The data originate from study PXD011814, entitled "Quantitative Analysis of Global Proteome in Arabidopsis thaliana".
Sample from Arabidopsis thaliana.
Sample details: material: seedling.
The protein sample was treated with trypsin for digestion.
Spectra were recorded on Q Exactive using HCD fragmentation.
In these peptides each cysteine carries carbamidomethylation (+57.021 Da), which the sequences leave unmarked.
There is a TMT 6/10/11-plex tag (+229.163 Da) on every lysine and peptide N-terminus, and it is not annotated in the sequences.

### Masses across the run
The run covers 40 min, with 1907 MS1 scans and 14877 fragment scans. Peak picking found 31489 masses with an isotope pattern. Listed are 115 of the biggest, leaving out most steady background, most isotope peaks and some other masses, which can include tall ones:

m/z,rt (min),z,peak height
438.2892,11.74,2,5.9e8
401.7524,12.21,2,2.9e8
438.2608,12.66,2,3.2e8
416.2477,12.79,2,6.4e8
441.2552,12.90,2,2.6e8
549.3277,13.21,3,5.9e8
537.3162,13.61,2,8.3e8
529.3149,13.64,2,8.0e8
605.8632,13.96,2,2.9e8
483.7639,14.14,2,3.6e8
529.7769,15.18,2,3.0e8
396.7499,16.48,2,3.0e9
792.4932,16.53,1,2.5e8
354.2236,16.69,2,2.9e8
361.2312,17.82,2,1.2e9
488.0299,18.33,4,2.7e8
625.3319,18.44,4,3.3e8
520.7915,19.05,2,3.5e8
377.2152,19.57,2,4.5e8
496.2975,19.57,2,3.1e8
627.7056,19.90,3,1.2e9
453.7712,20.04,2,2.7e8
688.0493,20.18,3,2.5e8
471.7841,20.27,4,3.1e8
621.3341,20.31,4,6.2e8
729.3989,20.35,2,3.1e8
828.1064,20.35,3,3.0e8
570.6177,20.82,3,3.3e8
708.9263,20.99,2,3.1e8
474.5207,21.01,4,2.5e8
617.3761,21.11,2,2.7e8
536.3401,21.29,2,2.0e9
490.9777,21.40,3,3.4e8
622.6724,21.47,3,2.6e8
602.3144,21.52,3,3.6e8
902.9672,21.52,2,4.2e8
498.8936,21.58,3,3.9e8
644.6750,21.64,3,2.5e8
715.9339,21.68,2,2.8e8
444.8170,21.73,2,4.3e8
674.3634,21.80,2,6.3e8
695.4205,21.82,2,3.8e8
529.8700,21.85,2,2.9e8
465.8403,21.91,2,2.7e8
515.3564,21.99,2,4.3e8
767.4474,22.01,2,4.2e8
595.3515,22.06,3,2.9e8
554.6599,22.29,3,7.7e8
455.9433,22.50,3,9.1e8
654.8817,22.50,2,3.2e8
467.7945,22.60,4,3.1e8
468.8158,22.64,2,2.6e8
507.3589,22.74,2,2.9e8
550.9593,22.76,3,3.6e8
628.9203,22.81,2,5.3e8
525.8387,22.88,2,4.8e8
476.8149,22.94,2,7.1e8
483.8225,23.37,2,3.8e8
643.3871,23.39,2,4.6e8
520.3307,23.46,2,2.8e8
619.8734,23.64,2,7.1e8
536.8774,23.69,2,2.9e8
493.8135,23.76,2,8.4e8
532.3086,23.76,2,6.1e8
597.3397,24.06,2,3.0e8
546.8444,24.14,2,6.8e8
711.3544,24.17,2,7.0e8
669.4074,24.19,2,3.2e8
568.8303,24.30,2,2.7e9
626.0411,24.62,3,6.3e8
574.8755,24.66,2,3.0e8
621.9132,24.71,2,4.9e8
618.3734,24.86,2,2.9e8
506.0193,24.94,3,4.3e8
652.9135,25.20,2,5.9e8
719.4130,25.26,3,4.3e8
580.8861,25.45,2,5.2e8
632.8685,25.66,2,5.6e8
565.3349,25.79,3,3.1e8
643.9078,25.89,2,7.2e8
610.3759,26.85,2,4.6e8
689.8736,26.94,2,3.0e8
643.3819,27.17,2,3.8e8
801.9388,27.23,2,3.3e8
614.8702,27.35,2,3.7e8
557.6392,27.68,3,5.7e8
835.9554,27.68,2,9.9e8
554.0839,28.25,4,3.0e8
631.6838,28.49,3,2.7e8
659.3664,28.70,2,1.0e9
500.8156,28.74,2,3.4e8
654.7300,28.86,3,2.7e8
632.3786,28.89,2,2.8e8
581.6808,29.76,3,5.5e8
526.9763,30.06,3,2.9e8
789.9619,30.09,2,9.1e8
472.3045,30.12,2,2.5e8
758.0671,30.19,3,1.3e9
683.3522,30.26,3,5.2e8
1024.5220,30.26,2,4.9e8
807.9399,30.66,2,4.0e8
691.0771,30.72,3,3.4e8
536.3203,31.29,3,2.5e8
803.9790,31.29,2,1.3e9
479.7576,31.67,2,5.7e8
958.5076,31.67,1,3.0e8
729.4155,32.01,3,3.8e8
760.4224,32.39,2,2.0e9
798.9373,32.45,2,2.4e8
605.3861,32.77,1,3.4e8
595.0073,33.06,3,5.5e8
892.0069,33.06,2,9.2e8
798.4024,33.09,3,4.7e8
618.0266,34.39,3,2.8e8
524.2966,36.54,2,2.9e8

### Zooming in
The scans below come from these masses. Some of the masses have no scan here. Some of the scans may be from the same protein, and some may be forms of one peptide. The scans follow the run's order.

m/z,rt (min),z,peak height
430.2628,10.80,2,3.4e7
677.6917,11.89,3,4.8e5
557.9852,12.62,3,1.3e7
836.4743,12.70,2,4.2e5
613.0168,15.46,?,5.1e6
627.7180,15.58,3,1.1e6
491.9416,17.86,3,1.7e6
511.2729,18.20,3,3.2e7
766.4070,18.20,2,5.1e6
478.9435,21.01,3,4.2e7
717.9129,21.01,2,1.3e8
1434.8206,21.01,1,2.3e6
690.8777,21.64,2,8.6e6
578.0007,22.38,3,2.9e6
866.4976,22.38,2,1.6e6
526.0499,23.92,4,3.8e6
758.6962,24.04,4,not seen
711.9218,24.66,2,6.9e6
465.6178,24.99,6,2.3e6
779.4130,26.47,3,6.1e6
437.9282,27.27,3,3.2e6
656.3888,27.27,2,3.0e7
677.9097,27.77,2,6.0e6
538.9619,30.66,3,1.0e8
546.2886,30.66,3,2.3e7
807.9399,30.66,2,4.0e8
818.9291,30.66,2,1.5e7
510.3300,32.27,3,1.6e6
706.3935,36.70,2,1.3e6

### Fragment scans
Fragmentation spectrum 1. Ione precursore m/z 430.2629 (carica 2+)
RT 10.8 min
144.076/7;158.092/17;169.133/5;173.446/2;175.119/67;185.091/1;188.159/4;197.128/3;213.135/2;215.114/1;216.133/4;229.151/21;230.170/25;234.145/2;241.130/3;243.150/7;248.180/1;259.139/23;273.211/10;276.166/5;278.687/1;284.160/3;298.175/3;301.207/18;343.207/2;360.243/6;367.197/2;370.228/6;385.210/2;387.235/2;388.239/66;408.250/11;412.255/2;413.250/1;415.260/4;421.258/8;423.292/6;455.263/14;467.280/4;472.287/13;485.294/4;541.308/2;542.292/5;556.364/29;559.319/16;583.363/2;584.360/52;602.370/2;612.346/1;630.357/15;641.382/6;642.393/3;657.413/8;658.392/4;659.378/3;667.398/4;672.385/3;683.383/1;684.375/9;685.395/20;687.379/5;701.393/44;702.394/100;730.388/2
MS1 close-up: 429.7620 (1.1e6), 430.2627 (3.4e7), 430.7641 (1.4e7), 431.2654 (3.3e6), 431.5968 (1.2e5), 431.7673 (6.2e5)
Proposed peptide: no confident match

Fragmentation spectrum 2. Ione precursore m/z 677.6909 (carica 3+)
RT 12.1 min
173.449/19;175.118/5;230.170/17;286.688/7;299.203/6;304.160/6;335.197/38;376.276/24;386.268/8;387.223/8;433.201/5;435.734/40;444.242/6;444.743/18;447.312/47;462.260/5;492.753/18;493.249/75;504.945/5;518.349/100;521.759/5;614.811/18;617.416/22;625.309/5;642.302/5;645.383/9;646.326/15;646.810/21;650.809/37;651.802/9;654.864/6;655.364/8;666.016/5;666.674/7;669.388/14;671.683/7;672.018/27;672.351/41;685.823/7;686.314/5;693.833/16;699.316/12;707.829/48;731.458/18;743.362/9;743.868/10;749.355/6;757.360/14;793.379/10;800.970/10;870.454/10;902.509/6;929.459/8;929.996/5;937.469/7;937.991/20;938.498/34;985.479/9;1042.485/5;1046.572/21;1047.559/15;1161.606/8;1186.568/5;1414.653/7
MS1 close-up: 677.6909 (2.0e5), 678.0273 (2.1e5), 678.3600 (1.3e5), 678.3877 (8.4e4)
Proposed peptide: no peptide assigned

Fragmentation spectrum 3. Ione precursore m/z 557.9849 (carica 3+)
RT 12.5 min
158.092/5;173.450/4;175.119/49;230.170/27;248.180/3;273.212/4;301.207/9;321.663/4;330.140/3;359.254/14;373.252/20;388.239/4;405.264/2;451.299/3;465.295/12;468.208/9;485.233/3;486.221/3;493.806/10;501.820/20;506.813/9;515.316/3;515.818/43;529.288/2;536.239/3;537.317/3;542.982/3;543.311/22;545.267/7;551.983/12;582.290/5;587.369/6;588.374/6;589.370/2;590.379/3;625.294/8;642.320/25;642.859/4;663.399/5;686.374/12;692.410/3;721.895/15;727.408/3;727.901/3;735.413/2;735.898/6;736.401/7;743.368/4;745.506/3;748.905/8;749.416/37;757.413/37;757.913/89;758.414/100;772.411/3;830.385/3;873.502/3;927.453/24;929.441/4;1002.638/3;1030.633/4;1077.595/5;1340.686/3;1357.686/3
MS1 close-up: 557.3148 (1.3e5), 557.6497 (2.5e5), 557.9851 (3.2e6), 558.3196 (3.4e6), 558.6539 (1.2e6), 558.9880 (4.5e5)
Proposed peptide: ASKPSTPPTGDR
Reliability: 0.99
Also possible: none
Protein: Dihydrolipoyllysine-residue acetyltransferase component 3 of pyruvate dehydrogenase complex, mitochondrial (At1g54220, Q5M729)
Assignments: y1 175.119, y5 545.267, y6 642.320, y6^2 321.663, y7 743.368, y9 927.453, y10^2 642.859, y11^2 686.374, b1 301.207, b2 388.239, b3^2 373.252, b5^2 465.295, b6 1030.633, b6^2 515.818, b9^2 663.399, b11^2 749.416, y1-NH3 158.092, y3-NH3 330.140, y6-NH3 625.294, b6-H2O^2 506.813, a1 273.212, a6 1002.638, p-H2O^3 551.983, int(PPTGD) 468.208, cleaved tag 230.170

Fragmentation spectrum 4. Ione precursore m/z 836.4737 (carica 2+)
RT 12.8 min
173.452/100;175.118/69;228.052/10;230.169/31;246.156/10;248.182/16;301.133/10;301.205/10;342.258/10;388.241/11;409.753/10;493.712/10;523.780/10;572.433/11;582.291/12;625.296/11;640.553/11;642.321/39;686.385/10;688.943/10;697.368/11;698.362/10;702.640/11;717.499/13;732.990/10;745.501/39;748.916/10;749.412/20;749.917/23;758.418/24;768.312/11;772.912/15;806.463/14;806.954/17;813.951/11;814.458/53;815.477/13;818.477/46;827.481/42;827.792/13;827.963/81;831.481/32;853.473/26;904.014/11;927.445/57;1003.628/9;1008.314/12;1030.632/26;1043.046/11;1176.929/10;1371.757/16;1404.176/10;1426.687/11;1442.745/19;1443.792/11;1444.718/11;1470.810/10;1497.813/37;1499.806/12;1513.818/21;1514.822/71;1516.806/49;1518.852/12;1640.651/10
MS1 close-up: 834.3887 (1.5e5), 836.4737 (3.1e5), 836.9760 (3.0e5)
Same neutral mass as scan 3, in a different charge state and at about the same time. The peaks in common include scan 3's b1, b2, b6, b11^2, y1, y6, y9 and y11^2.
Proposed peptide: ASKPSTPPTGDR
Reliability: 0.90
Also possible: none
Protein: Dihydrolipoyllysine-residue acetyltransferase component 3 of pyruvate dehydrogenase complex, mitochondrial (At1g54220, Q5M729)
Assignments: y1 175.118, y6 642.321, y9 927.445, y11 1371.757, y11^2 686.385, b1 301.205, b2 388.241, b3 745.501, b6 1030.632, b11 1497.813, b11^2 749.412, y6-NH3 625.296, a3 717.499, p-H2O^2 827.481, p-NH3^2 827.963, cleaved tag 230.169, b11^2 M+1 749.917

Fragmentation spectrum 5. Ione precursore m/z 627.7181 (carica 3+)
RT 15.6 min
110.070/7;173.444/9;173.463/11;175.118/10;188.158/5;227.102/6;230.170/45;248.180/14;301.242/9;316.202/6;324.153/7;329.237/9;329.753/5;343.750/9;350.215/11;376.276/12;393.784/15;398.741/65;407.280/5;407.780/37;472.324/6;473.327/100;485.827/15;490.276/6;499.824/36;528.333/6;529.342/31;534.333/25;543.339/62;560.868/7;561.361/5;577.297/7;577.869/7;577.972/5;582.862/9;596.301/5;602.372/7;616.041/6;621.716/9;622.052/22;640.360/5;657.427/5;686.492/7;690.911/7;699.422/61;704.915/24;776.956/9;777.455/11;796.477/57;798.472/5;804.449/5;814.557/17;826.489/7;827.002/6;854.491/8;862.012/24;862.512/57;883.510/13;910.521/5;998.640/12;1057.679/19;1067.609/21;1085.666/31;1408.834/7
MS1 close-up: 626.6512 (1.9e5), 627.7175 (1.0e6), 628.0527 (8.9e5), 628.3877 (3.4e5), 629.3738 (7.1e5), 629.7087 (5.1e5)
Proposed peptide: VKQPSSPPEPK
Reliability: 0.99
Also possible: none
Protein: Dihydrolipoyllysine-residue acetyltransferase component 3 of pyruvate dehydrogenase complex, mitochondrial (At1g54220, Q5M729)
Assignments: y1 376.276, y2 473.327, y3 602.372, y4 699.422, y4^2 350.215, y5 796.477, y5^2 398.741, y6 883.510, y8 1067.609, y10^2 776.956, b1 329.237, b2 686.492, b2^2 343.750, b3 814.557, b3^2 407.780, b5 998.640, b5^2 499.824, b6 1085.666, b6^2 543.339, b9 1408.834, b9^2 704.915, b6-H2O^2 534.333, b7-H2O^2 582.862, a1 301.242, a6 1057.679, p-H2O^3 621.716, p-NH3^3 622.052, int(PE) 227.102, int(PPE) 324.153, cleaved tag 230.170, y10^2 M+1 777.455

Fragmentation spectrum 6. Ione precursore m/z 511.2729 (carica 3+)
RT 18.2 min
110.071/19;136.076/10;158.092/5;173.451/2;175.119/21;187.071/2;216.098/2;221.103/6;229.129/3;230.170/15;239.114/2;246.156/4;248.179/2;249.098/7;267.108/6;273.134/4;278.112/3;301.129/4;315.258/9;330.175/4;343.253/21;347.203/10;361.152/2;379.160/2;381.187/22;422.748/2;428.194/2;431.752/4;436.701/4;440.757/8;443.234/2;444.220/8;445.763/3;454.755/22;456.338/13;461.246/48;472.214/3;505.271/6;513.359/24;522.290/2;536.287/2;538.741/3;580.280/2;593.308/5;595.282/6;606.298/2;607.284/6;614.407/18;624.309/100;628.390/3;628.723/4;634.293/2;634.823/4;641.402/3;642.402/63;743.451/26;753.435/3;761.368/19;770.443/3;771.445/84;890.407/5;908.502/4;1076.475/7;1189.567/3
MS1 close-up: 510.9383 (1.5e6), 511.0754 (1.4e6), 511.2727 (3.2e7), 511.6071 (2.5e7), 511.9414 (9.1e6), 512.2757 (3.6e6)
Proposed peptide: ILGEEHYNTAR
Reliability: 0.99
Also possible: none
Protein: ATP synthase subunit beta-1, mitochondrial (At5g08670, P83483) (or a close relative)
Assignments: y1 175.119, y2 246.156, y3 347.203, y4 461.246, y5 624.309, y6 761.368, y6^2 381.187, y7 890.407, y9 1076.475, y9^2 538.741, y10 1189.567, y10^2 595.282, b1 343.253, b2 456.338, b3 513.359, b4 642.402, b5 771.445, b6 908.502, b6^2 454.755, b7^2 536.287, b8^2 593.308, y1-NH3 158.092, y2-NH3 229.129, y3-NH3 330.175, y4-H2O 443.234, y4-NH3 444.220, y5-H2O 606.298, y5-NH3 607.284, y7-H2O^2 436.701, b5-H2O 753.435, b9-H2O^2 634.823, a1 315.258, a4 614.407, a5 743.451, p-H2O^3 505.271, int(GE) 187.071, int(NT) 216.098, int(EH-CO) 239.114, int(EH-H2O) 249.098, int(EH) 267.108, int(HY-CO) 273.134, int(YN) 278.112, int(HY) 301.129, int(YNT-H2O) 361.152, int(YNT) 379.160, imm H 110.071, imm Y 136.076, cleaved tag 230.170

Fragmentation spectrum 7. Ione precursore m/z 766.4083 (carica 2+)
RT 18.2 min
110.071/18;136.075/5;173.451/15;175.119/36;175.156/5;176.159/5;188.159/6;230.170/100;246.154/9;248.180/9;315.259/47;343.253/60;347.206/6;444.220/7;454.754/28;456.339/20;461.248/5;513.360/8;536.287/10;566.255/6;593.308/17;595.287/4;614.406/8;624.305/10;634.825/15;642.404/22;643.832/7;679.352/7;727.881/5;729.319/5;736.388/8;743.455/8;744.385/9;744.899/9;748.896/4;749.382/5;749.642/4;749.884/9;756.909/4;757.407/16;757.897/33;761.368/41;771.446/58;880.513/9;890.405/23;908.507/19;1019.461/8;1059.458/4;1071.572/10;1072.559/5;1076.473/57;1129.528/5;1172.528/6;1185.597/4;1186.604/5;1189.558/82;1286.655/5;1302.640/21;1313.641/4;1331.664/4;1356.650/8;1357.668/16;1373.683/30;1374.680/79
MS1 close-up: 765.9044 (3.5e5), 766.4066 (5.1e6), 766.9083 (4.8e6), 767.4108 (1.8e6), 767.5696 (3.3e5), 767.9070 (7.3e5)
The same neutral mass as scan 6, at another charge and at about the same time. Recurring here: that scan's y3, y4, y5, y6, y7, y9, y10 and y10^2.
Proposed peptide: ILGEEHYNTAR
Reliability: 0.99
Also possible: none
Protein: ATP synthase subunit beta-1, mitochondrial (At5g08670, P83483) (or a close relative)
Assignments: y1 175.119, y2 246.154, y3 347.206, y4 461.248, y5 624.305, y6 761.368, y7 890.405, y8 1019.461, y9 1076.473, y10 1189.558, y10^2 595.287, b1 343.253, b2 456.339, b3 513.360, b4 642.404, b5 771.446, b6 908.507, b6^2 454.754, b7 1071.572, b7^2 536.287, b8 1185.597, b8^2 593.308, b9 1286.655, b9^2 643.832, b10^2 679.352, y4-NH3 444.220, y9-NH3 1059.458, y10-NH3 1172.528, b9-H2O^2 634.825, a1 315.259, a4 614.406, a6 880.513, p-H2O^2 757.407, p-NH3^2 757.897, imm H 110.071, imm Y 136.075, cleaved tag 230.170, b8 M+1 1186.604

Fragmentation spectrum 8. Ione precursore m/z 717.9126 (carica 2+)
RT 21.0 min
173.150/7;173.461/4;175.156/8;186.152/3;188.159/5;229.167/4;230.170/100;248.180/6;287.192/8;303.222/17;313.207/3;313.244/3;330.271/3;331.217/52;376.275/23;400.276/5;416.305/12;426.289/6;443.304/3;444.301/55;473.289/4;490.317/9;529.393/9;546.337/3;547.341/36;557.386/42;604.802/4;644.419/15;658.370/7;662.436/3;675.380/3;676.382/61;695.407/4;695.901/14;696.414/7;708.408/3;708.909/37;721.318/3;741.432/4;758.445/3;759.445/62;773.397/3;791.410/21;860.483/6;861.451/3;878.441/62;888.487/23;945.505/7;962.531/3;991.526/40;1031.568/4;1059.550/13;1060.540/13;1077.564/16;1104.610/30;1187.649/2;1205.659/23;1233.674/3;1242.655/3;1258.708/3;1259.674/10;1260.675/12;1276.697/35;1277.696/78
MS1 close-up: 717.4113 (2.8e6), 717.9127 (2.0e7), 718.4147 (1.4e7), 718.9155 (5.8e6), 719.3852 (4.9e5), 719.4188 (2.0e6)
Proposed peptide: TLLSDEGNK
Reliability: 0.99
Also possible: none
Protein: Peroxiredoxin Q, chloroplastic (PRXQ, Q9LU86)
Assignments: y1 376.275, y2 490.317, y3 547.341, y4 676.382, y5 791.410, y6 878.441, y7 991.526, y8 1104.610, b1 331.217, b2 444.301, b3 557.386, b4 644.419, b5 759.445, b6 888.487, b7 945.505, b8 1059.550, y2-NH3 473.289, y4-H2O 658.370, y5-H2O 773.397, b2-H2O 426.289, b5-H2O 741.432, a1 303.222, a2 416.305, a3 529.393, p-H2O^2 708.909, cleaved tag 230.170

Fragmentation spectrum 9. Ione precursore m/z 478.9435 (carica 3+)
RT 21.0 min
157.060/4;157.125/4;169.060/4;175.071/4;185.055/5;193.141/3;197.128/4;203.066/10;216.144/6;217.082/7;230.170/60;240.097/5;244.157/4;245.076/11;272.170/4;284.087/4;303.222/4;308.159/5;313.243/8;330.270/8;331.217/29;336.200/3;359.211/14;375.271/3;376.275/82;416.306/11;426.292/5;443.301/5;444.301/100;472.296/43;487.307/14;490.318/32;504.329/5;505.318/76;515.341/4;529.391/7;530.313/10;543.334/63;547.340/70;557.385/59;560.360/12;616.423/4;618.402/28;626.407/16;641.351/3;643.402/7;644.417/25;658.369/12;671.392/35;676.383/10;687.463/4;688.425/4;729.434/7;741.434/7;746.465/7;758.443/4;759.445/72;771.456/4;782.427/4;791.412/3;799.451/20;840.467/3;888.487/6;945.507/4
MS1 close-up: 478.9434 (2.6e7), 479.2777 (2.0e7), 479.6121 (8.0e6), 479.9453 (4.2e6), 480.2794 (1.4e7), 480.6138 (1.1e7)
Same neutral mass as scan 8, at another charge and at about the same time. The peaks in common include scan 8's b5, b6, b7, y1, y2, y3, y4 and y5.
Proposed peptide: TLLSDEGNK
Reliability: 0.99
Also possible: none
Protein: Peroxiredoxin Q, chloroplastic (PRXQ, Q9LU86)
Assignments: y1 376.275, y2 490.318, y3 547.340, y4 676.383, y5 791.412, b1 331.217, b2 444.301, b3 557.385, b4 644.417, b5 759.445, b6 888.487, b7 945.507, y3-NH3 530.313, y4-H2O 658.369, b2-H2O 426.292, b4-H2O 626.407, b5-H2O 741.434, a1 303.222, a2 416.306, a3 529.391, a4 616.423, int(SD-CO) 175.071, int(SD-H2O) 185.055, int(SD) 203.066, int(DE-CO) 217.082, int(DE) 245.076, cleaved tag 230.170

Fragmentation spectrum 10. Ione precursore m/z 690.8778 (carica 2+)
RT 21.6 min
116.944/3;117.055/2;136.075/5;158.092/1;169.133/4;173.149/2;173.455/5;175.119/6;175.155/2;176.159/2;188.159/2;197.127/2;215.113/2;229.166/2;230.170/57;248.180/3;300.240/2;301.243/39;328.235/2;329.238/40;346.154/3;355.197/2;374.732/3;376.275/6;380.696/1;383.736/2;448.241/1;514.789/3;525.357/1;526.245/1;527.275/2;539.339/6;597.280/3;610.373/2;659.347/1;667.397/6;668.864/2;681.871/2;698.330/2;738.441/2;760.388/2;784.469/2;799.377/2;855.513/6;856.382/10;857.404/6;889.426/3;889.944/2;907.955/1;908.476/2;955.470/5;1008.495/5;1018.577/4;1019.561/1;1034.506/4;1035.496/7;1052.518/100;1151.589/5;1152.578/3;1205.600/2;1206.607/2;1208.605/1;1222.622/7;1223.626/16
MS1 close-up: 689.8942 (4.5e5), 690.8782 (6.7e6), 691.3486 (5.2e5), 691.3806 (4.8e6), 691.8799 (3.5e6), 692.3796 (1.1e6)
Proposed peptide: VPVGTTAYMGR
Reliability: 0.99
Also possible: none
Protein: Peroxisomal acyl-coenzyme A oxidase 1 (ACX1, O65202)
Assignments: y1 175.119, y4 526.245, y5 597.280, y6 698.330, y7 799.377, y9 955.470, y10 1052.518, b1 329.238, b3 525.357, b6 784.469, b7 855.513, b8 1018.577, y1-NH3 158.092, y2-NH3 215.113, y3-NH3 346.154, y10-H2O 1034.506, y10-NH3 1035.496, a1 301.243, p-H2O^2 681.871, int(PV-CO) 169.133, int(PV) 197.127, int(PVGT) 355.197, imm Y 136.075, cleaved tag 230.170

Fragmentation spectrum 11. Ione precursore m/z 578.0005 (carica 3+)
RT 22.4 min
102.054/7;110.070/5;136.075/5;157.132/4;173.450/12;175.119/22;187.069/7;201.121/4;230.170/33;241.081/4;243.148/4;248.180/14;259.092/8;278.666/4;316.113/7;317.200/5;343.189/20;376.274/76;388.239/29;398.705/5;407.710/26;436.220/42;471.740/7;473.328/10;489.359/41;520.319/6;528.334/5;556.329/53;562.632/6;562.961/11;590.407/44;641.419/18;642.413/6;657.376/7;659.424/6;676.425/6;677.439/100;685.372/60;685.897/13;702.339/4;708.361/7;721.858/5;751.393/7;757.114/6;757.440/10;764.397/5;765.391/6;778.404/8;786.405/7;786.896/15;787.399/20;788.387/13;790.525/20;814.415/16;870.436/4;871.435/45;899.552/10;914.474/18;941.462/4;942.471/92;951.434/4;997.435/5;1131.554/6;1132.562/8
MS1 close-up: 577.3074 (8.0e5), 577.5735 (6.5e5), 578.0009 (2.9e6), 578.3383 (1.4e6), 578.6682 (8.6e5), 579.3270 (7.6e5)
Proposed peptide: SAPAEEGAISTLK
Reliability: 0.99
Also possible: none
Protein: Probable elongation factor 1-gamma 1 (At1g09640, O04487)
Assignments: y1 376.274, y2 489.359, y3 590.407, y4 677.439, y5 790.525, b1 317.200, b2 388.239, b4 556.329, b5 685.372, b6 814.415, b7 871.435, b8 942.471, y4-H2O 659.424, a4 528.334, a5 657.376, a8 914.474, int(EG) 187.069, int(IS) 201.121, int(EE-H2O) 241.081, int(EE) 259.092, int(EEG) 316.113, imm E 102.054, cleaved tag 230.170

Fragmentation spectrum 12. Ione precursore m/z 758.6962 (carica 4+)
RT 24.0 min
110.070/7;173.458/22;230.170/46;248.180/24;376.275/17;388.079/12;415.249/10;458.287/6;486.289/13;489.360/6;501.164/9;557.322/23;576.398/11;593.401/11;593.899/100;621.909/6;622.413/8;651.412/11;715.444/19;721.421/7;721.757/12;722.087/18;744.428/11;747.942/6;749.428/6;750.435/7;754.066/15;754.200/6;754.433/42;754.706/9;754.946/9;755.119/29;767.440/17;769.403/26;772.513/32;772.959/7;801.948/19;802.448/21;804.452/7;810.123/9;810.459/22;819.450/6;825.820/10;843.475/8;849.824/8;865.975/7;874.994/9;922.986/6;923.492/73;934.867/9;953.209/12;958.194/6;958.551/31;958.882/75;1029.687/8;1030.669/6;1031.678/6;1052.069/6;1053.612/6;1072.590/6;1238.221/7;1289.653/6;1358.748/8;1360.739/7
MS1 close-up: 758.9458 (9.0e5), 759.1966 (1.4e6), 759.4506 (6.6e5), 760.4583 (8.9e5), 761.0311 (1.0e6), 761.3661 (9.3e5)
Proposed peptide: GQAAPDFTLKDQN[Deamidated]GKPVSLK
Reliability: 0.99
Also possible: none
Protein: Peroxiredoxin Q, chloroplastic (PRXQ, Q9LU86)
Assignments: y1 376.275, y2 489.360, y3 576.398, y5 772.513, y7^2 593.899, y8^2 651.412, y9^2 715.444, y10^2 772.959, y14^3 755.119, y16^2 1238.221, y16^3 825.820, b2 415.249, b3 486.289, b4 557.322, b6 769.403, b10^2 744.428, b11^2 801.948, b12^2 865.975, b13^2 923.492, a3 458.287, p-H2O^4 754.200, p-NH3^4 754.433, cleaved tag 230.170, b11^2 M+1 802.448

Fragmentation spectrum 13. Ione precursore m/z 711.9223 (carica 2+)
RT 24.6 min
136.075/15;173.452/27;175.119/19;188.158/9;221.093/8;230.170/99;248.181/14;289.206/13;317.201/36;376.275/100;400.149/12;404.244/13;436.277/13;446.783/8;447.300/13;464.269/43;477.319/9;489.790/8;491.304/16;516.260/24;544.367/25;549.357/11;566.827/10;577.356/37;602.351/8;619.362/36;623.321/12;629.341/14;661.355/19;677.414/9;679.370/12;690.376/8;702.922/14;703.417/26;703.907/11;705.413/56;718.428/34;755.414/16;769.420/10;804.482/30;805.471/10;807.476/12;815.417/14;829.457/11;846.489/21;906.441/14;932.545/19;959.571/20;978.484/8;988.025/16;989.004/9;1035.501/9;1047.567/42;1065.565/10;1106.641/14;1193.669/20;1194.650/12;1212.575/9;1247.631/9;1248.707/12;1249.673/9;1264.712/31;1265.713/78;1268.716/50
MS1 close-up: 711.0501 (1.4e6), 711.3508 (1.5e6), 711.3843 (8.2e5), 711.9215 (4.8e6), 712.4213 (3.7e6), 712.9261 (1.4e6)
Proposed peptide: SFLQVQDK
Reliability: 0.99
Also possible: none
Protein: PYK10-binding protein 2 (PBP2, O04313)
Assignments: y1 376.275, y2 491.304, y3 619.362, y4 718.428, y5 846.489, y6 959.571, y7 1106.641, b1 317.201, b2 464.269, b3 577.356, b4 705.413, b5 804.482, b6 932.545, b7 1047.567, y5-NH3 829.457, a1 289.206, a2 436.277, a3 549.357, a4 677.414, p-H2O^2 702.922, cleaved tag 230.170

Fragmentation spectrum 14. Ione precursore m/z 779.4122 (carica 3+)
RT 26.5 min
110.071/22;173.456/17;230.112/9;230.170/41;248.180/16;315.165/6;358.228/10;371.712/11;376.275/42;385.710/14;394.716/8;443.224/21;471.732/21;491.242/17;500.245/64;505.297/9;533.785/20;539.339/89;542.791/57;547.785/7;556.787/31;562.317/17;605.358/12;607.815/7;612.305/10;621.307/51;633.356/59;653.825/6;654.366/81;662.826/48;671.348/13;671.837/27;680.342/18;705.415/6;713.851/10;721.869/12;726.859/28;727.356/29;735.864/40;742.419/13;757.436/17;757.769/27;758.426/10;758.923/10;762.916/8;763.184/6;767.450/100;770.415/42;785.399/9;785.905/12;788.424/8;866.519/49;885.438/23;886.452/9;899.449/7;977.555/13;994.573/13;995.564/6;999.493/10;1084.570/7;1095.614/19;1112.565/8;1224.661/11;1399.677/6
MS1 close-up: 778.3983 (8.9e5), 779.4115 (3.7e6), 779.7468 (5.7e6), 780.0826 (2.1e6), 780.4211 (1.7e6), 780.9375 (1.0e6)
Proposed peptide: QFGAHN[Deamidated]GGIETQVIDYK
Reliability: 0.99
Also possible: none
Protein: Peroxisomal acyl-coenzyme A oxidase 1 (ACX1, O65202)
Assignments: y1 376.275, y2 539.339, y3 654.366, y4 767.450, y5 866.519, y6 994.573, y7 1095.614, y8 1224.661, b1 358.228, b2 505.297, b3 562.317, b4 633.356, b5 770.415, b5^2 385.710, b6 885.438, b6^2 443.224, b7^2 471.732, b8 999.493, b8^2 500.245, b9 1112.565, b9^2 556.787, b10^2 621.307, b11^2 671.837, b12^2 735.864, b13^2 785.399, b15^2 899.449, y6-NH3 977.555, b8-H2O^2 491.242, b9-H2O^2 547.785, b10-H2O^2 612.305, b11-H2O^2 662.826, b12-H2O^2 726.859, b12-NH3^2 727.356, a4 605.358, a5 742.419, a9 1084.570, int(TQ) 230.112, imm H 110.071, cleaved tag 230.170, b13^2 M+1 785.905

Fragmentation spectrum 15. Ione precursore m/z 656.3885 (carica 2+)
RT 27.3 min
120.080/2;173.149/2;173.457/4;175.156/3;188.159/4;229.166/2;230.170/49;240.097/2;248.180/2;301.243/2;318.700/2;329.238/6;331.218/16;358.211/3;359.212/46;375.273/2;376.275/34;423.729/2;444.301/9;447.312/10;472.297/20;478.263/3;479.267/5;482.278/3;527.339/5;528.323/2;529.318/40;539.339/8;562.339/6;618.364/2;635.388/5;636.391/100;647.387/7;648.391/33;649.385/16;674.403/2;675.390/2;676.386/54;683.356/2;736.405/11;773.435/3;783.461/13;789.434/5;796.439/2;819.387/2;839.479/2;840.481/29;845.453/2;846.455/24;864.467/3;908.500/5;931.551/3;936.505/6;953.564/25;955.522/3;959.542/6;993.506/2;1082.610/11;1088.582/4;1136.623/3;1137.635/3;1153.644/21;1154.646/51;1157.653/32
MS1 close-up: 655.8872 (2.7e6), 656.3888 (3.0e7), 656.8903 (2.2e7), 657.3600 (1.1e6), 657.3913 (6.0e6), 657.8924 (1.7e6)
Proposed peptide: ELGFPYK
Reliability: 0.99
Also possible: none
Protein: Universal stress protein PHOS32 (PHOS32, Q8VYN9)
Assignments: y1 376.275, y2 539.339, y3 636.391, y4 783.461, y5 840.481, y6 953.564, b1 359.212, b2 472.297, b3 529.318, b4 676.386, b5 773.435, b6 936.505, a1 331.218, a2 444.301, a4 648.391, p-H2O^2 647.387, imm F 120.080, cleaved tag 230.170

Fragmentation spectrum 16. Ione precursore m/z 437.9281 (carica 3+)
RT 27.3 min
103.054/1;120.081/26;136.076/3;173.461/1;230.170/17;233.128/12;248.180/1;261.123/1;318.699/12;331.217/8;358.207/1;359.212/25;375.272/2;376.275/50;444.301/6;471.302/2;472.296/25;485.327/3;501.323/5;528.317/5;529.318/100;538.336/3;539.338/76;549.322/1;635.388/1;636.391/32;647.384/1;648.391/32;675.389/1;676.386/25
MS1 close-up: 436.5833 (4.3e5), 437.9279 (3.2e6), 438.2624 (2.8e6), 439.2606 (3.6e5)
The same neutral mass as scan 15, in a different charge state and at about the same time. Recurring here: scan 15's b1, b2, b3, b4, y1, y2 and y3.
Proposed peptide: ELGFPYK
Reliability: 0.98
Also possible: none
Protein: Universal stress protein PHOS32 (PHOS32, Q8VYN9)
Assignments: y1 376.275, y2 539.338, y3 636.391, y3^2 318.699, b1 359.212, b2 472.296, b3 529.318, b4 676.386, a1 331.217, a2 444.301, a3 501.323, a4 648.391, int(PY-CO) 233.128, int(PY) 261.123, imm F 120.081, imm Y 136.076, cleaved tag 230.170

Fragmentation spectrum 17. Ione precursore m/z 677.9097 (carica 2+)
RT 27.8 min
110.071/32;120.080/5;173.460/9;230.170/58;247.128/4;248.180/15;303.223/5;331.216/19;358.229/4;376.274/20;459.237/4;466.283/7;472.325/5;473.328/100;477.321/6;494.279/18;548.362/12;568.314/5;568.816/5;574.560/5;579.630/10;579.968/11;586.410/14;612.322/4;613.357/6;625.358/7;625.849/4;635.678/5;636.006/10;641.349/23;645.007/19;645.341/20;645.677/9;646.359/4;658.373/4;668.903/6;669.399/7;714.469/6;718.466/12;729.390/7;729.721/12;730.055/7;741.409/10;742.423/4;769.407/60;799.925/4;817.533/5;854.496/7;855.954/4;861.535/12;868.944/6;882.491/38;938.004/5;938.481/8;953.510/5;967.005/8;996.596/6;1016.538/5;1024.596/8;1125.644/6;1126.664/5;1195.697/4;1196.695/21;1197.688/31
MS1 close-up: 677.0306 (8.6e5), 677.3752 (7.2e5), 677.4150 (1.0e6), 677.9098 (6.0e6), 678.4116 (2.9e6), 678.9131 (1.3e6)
Proposed peptide: TYFQIPK
Reliability: 0.99
Also possible: none
Protein: beta-galactosidase (AT9943_LOCUS13609, A0A7G2EWN3)
Assignments: y1 376.274, y2 473.328, y3 586.410, y4 714.469, y5 861.535, y6 1024.596, b1 331.216, b2 494.279, b3 641.349, b4 769.407, b5 882.491, a1 303.223, a2 466.283, a3 613.357, a4 741.409, a5 854.496, p-H2O^2 668.903, p-NH3^2 669.399, imm F 120.080, cleaved tag 230.170

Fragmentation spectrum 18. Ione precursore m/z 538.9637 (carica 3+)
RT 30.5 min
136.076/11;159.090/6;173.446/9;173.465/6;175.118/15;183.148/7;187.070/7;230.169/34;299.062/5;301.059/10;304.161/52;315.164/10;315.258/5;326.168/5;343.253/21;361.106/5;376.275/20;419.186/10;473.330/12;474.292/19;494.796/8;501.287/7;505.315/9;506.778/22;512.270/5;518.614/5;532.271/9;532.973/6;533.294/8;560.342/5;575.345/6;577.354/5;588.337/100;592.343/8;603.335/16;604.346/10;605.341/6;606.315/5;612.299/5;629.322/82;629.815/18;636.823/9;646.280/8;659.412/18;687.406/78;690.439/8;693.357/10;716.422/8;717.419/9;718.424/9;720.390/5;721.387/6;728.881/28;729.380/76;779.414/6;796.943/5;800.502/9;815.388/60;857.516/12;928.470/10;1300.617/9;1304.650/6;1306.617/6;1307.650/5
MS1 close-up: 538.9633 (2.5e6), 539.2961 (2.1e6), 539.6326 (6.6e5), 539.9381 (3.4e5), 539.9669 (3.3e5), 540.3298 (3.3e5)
Proposed peptide: IMNVLGEPIDER
Reliability: 0.99
Also possible: none
Protein: ATP synthase subunit beta-1, mitochondrial (At5g08670, P83483) (or a close relative)
Assignments: y1 175.118, y2 304.161, y3 419.186, y4 532.271, y5 629.322, y5^2 315.164, y7 815.388, y8 928.470, y11^2 636.823, b1 343.253, b2 474.292, b3 588.337, b4 687.406, b6 857.516, y5-NH3 612.299, a1 315.258, a3 560.342, a4 659.412, p-NH3^3 533.294, int(GE) 187.070, int(PID) 326.168, cleaved tag 230.169

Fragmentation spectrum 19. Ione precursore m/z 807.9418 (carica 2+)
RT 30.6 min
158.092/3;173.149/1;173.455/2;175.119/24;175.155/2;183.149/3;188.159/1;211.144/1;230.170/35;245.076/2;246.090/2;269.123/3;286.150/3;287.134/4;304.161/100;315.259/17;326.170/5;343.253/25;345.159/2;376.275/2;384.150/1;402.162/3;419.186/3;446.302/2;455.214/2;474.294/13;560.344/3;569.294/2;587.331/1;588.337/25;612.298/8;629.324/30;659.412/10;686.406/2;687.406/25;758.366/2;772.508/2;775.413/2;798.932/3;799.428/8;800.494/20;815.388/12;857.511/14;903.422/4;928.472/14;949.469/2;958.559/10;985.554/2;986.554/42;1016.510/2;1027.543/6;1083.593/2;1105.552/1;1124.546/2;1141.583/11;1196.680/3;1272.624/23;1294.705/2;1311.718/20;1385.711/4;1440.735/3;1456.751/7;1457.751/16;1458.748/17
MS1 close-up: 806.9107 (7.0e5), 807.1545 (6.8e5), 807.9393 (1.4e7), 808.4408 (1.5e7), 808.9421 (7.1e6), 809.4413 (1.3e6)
The same neutral mass as scan 18, in a different charge state and at about the same time. Shared peaks include scan 18's b4, b6, y1, y2, y3, y5, y7 and y8.
Proposed peptide: IMNVLGEPIDER
Reliability: 0.99
Also possible: none
Protein: ATP synthase subunit beta-1, mitochondrial (At5g08670, P83483) (or a close relative)
Assignments: y1 175.119, y2 304.161, y3 419.186, y5 629.324, y6 758.366, y7 815.388, y8 928.472, y9 1027.543, y10 1141.583, y11 1272.624, b1 343.253, b2 474.294, b3 588.337, b4 687.406, b5 800.494, b6 857.511, b7 986.554, b9 1196.680, b10 1311.718, y1-NH3 158.092, y2-H2O 286.150, y2-NH3 287.134, y3-NH3 402.162, y5-NH3 612.298, a1 315.259, a2 446.302, a3 560.344, a4 659.412, a7 958.559, p-H2O^2 798.932, p-NH3^2 799.428, int(PI-CO) 183.149, int(PI) 211.144, int(DE) 245.076, int(MN) 246.090, int(PID) 326.170, int(MNV) 345.159, int(EPID) 455.214, cleaved tag 230.170

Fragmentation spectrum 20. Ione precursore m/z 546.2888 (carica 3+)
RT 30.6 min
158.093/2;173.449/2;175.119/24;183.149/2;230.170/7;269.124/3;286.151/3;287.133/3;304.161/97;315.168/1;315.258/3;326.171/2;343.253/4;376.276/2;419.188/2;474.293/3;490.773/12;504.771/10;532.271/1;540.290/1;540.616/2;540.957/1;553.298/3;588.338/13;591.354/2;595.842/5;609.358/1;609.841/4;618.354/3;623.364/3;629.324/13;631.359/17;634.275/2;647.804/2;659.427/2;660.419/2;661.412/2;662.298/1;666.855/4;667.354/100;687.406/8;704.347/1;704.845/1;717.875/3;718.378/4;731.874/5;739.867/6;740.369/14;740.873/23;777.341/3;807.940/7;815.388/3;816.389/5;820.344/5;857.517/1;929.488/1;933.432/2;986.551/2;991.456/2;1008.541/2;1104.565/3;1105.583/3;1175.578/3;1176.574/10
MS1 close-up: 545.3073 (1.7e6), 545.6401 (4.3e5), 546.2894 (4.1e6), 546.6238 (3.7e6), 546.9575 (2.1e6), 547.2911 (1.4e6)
Relative to scan 18, this peptide measures about 21.98 Da heavier. Recurring here: scan 18's b4, b6, y1, y2, y3, y4, y5 and y5^2. Moved by the same mass, divided by the ion's charge: that scan's y11^2 to 647.804.
Proposed peptide: IMNVLGEPIDER + a sodium ion in place of a proton (+21.982 Da) (site open)
Reliability: 0.90
Also possible: none
Protein: ATP synthase subunit beta-1, mitochondrial (At5g08670, P83483) (or a close relative)
Assignments: y1 175.119, y2 304.161, y3 419.188, y4 532.271, y5 629.324, y5^2 315.168, y11^2 647.804, b1 343.253, b2 474.293, b3 588.338, b4 687.406, b6 857.517, b7 1008.541, b8 1105.583, y1-NH3 158.093, y2-H2O 286.151, y2-NH3 287.133, y7-NH3 820.344, y8-NH3 933.432, a1 315.258, p-H2O^3 540.290, p-NH3^3 540.616, int(PID) 326.171, cleaved tag 230.170

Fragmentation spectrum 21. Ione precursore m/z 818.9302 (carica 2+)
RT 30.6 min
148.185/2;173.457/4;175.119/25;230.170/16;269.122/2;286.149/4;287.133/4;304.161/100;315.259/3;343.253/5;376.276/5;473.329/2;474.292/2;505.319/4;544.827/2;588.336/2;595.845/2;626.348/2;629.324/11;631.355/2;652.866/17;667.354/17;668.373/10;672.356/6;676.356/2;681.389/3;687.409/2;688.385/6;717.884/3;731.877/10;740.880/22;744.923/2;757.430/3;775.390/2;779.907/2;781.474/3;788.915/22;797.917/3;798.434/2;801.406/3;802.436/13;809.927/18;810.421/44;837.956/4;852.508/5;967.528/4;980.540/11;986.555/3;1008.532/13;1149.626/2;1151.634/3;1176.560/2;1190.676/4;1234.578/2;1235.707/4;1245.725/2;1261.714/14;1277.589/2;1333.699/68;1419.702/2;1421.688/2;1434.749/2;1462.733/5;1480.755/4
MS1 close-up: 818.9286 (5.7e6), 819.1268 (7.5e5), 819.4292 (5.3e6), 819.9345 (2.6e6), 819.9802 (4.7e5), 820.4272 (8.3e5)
Same neutral mass as scan 20, at another charge and at about the same time. The peaks in common include scan 20's b1, b2, b3, b4, b7, y1, y2 and y5.
Proposed peptide: IMNVLGEPIDER and a sodium ion in place of a proton (+21.982 Da), position not fixed by the fragments
Reliability: 0.90
Also possible: none
Protein: ATP synthase subunit beta-1, mitochondrial (At5g08670, P83483) (or a close relative)
Assignments: y1 175.119, y2 304.161, y5 629.324, b1 343.253, b2 474.292, b3 588.336, b4 687.409, b7 1008.532, b10 1333.699, b11 1462.733, y2-H2O 286.149, y2-NH3 287.133, y11-NH3 1277.589, a1 315.259, a7 980.540, a11 1434.749, p-H2O^2 809.927, p-NH3^2 810.421, cleaved tag 230.170

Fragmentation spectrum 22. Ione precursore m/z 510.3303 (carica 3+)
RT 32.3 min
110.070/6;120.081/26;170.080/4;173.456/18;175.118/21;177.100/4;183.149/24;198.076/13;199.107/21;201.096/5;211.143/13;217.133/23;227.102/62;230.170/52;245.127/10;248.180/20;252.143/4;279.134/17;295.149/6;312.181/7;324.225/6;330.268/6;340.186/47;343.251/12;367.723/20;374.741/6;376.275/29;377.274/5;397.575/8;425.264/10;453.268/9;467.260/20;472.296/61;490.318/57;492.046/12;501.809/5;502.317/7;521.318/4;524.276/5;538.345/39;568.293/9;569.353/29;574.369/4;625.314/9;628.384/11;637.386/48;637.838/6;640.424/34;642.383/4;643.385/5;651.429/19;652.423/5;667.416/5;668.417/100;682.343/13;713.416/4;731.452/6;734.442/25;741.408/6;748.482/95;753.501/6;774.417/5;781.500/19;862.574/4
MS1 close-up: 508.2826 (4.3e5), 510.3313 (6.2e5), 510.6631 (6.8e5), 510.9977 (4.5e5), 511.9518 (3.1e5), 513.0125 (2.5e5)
Proposed peptide: LEPVIPILLHR
Reliability: 0.99
Also possible: none
Protein: Cytochrome P450 83B1 (CYP83B1, O65782)
Assignments: y1 175.118, y2 312.181, y3 425.264, y4 538.345, y5 651.429, y6 748.482, y6^2 374.741, b1 343.251, b2 472.296, b3 569.353, b4 668.417, b5 781.500, y2-NH3 295.149, y4-NH3 521.318, y6-NH3 731.452, a4 640.424, a5 753.501, int(IPI) 324.225, int(PILLH) 574.369, imm H 110.070, cleaved tag 230.170

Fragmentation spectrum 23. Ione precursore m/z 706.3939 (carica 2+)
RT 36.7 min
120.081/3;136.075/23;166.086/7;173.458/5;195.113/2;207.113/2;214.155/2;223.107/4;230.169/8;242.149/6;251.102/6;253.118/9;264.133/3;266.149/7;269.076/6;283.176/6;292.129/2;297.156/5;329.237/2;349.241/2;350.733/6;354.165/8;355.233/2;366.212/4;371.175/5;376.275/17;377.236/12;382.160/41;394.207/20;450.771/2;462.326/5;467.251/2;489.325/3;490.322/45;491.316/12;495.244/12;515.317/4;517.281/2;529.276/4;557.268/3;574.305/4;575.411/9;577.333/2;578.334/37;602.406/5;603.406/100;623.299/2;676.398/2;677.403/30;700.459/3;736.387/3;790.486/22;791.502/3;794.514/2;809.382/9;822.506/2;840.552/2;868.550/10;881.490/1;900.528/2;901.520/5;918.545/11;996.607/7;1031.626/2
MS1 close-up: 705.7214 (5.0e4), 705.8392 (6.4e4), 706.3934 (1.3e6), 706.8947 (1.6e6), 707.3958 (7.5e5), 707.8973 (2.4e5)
Proposed peptide: FLIPPAQYSF
Reliability: 0.99
Also possible: none
Protein: beta-galactosidase (AT9943_LOCUS13609, A0A7G2EWN3)
Assignments: y1 166.086, y2 253.118, y7 809.382, b1 377.236, b2 490.322, b3 603.406, b4 700.459, b6 868.550, b7 996.607, a1 349.241, a2 462.326, a3 575.411, a6 840.552, int(PP) 195.113, int(YS-CO) 223.107, int(YS) 251.102, int(QY-CO) 264.133, int(PPA) 266.149, int(QY) 292.129, int(PAQ) 297.156, int(PPAQ) 394.207, int(PPAQY) 557.268, imm F 120.081, imm Y 136.075, cleaved tag 230.169

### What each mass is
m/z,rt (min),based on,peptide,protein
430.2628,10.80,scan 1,no label,-
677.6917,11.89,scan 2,no label,-
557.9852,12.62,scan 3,ASKPSTPPTGDR,At1g54220
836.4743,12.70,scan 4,ASKPSTPPTGDR,At1g54220
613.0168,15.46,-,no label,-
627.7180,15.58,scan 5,VKQPSSPPEPK,At1g54220
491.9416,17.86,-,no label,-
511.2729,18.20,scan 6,ILGEEHYNTAR,At5g08670 (or a close relative)
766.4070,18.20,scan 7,ILGEEHYNTAR,At5g08670 (or a close relative)
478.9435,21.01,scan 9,TLLSDEGNK,PRXQ
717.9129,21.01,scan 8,TLLSDEGNK,PRXQ
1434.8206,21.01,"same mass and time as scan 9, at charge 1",TLLSDEGNK,PRXQ
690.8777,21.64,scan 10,VPVGTTAYMGR,ACX1
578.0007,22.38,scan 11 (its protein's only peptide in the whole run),SAPAEEGAISTLK,At1g09640 (rests on one peptide)
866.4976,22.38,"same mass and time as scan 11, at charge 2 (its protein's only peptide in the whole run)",SAPAEEGAISTLK,At1g09640 (rests on one peptide)
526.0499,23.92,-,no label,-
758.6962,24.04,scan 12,GQAAPDFTLKDQN[Deamidated]GKPVSLK,PRXQ
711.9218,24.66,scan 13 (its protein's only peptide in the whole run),SFLQVQDK,PBP2 (rests on one peptide)
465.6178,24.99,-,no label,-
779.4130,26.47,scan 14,QFGAHN[Deamidated]GGIETQVIDYK,ACX1
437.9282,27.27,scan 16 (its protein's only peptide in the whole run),ELGFPYK,PHOS32 (rests on one peptide)
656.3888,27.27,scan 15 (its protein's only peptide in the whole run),ELGFPYK,PHOS32 (rests on one peptide)
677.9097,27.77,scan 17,TYFQIPK,beta-galactosidase (A0A7G2EWN3)
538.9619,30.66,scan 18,IMNVLGEPIDER,At5g08670 (or a close relative)
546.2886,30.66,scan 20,"IMNVLGEPIDER, carrying a sodium ion in place of a proton (+21.982 Da) at an undetermined site",At5g08670 (or a close relative)
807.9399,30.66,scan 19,IMNVLGEPIDER,At5g08670 (or a close relative)
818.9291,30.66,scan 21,"IMNVLGEPIDER, carrying a sodium ion in place of a proton (+21.982 Da) at an undetermined site",At5g08670 (or a close relative)
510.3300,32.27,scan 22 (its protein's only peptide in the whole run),LEPVIPILLHR,CYP83B1 (rests on one peptide)
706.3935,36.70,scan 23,FLIPPAQYSF,beta-galactosidase (A0A7G2EWN3)

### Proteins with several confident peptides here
- Scans 3, 4 and 5: 2 peptides of Dihydrolipoyllysine-residue acetyltransferase component 3 of pyruvate dehydrogenase complex, mitochondrial (At1g54220, Q5M729). These scans cover residues 224-246 of its 539 residues.
- Scans 6, 7, 18, 19, 20 and 21: 2 peptides of ATP synthase subunit beta-1, mitochondrial (At5g08670, P83483). These scans cover residues 169-180 and 439-449 of its 556 residues. Each could also come from a close relative.
- Scans 8, 9 and 12: 2 peptides of Peroxiredoxin Q, chloroplastic (PRXQ, Q9LU86). These scans cover residues 72-91 and 155-163 of its 216 residues.
- Scans 10 and 14: 2 peptides of Peroxisomal acyl-coenzyme A oxidase 1 (ACX1, O65202). These scans cover residues 312-328 and 450-460 of its 664 residues.
- Scans 17 and 23: 2 peptides of beta-galactosidase (AT9943_LOCUS13609, A0A7G2EWN3). These scans cover residues 199-205 and 1111-1120 of its 1361 residues.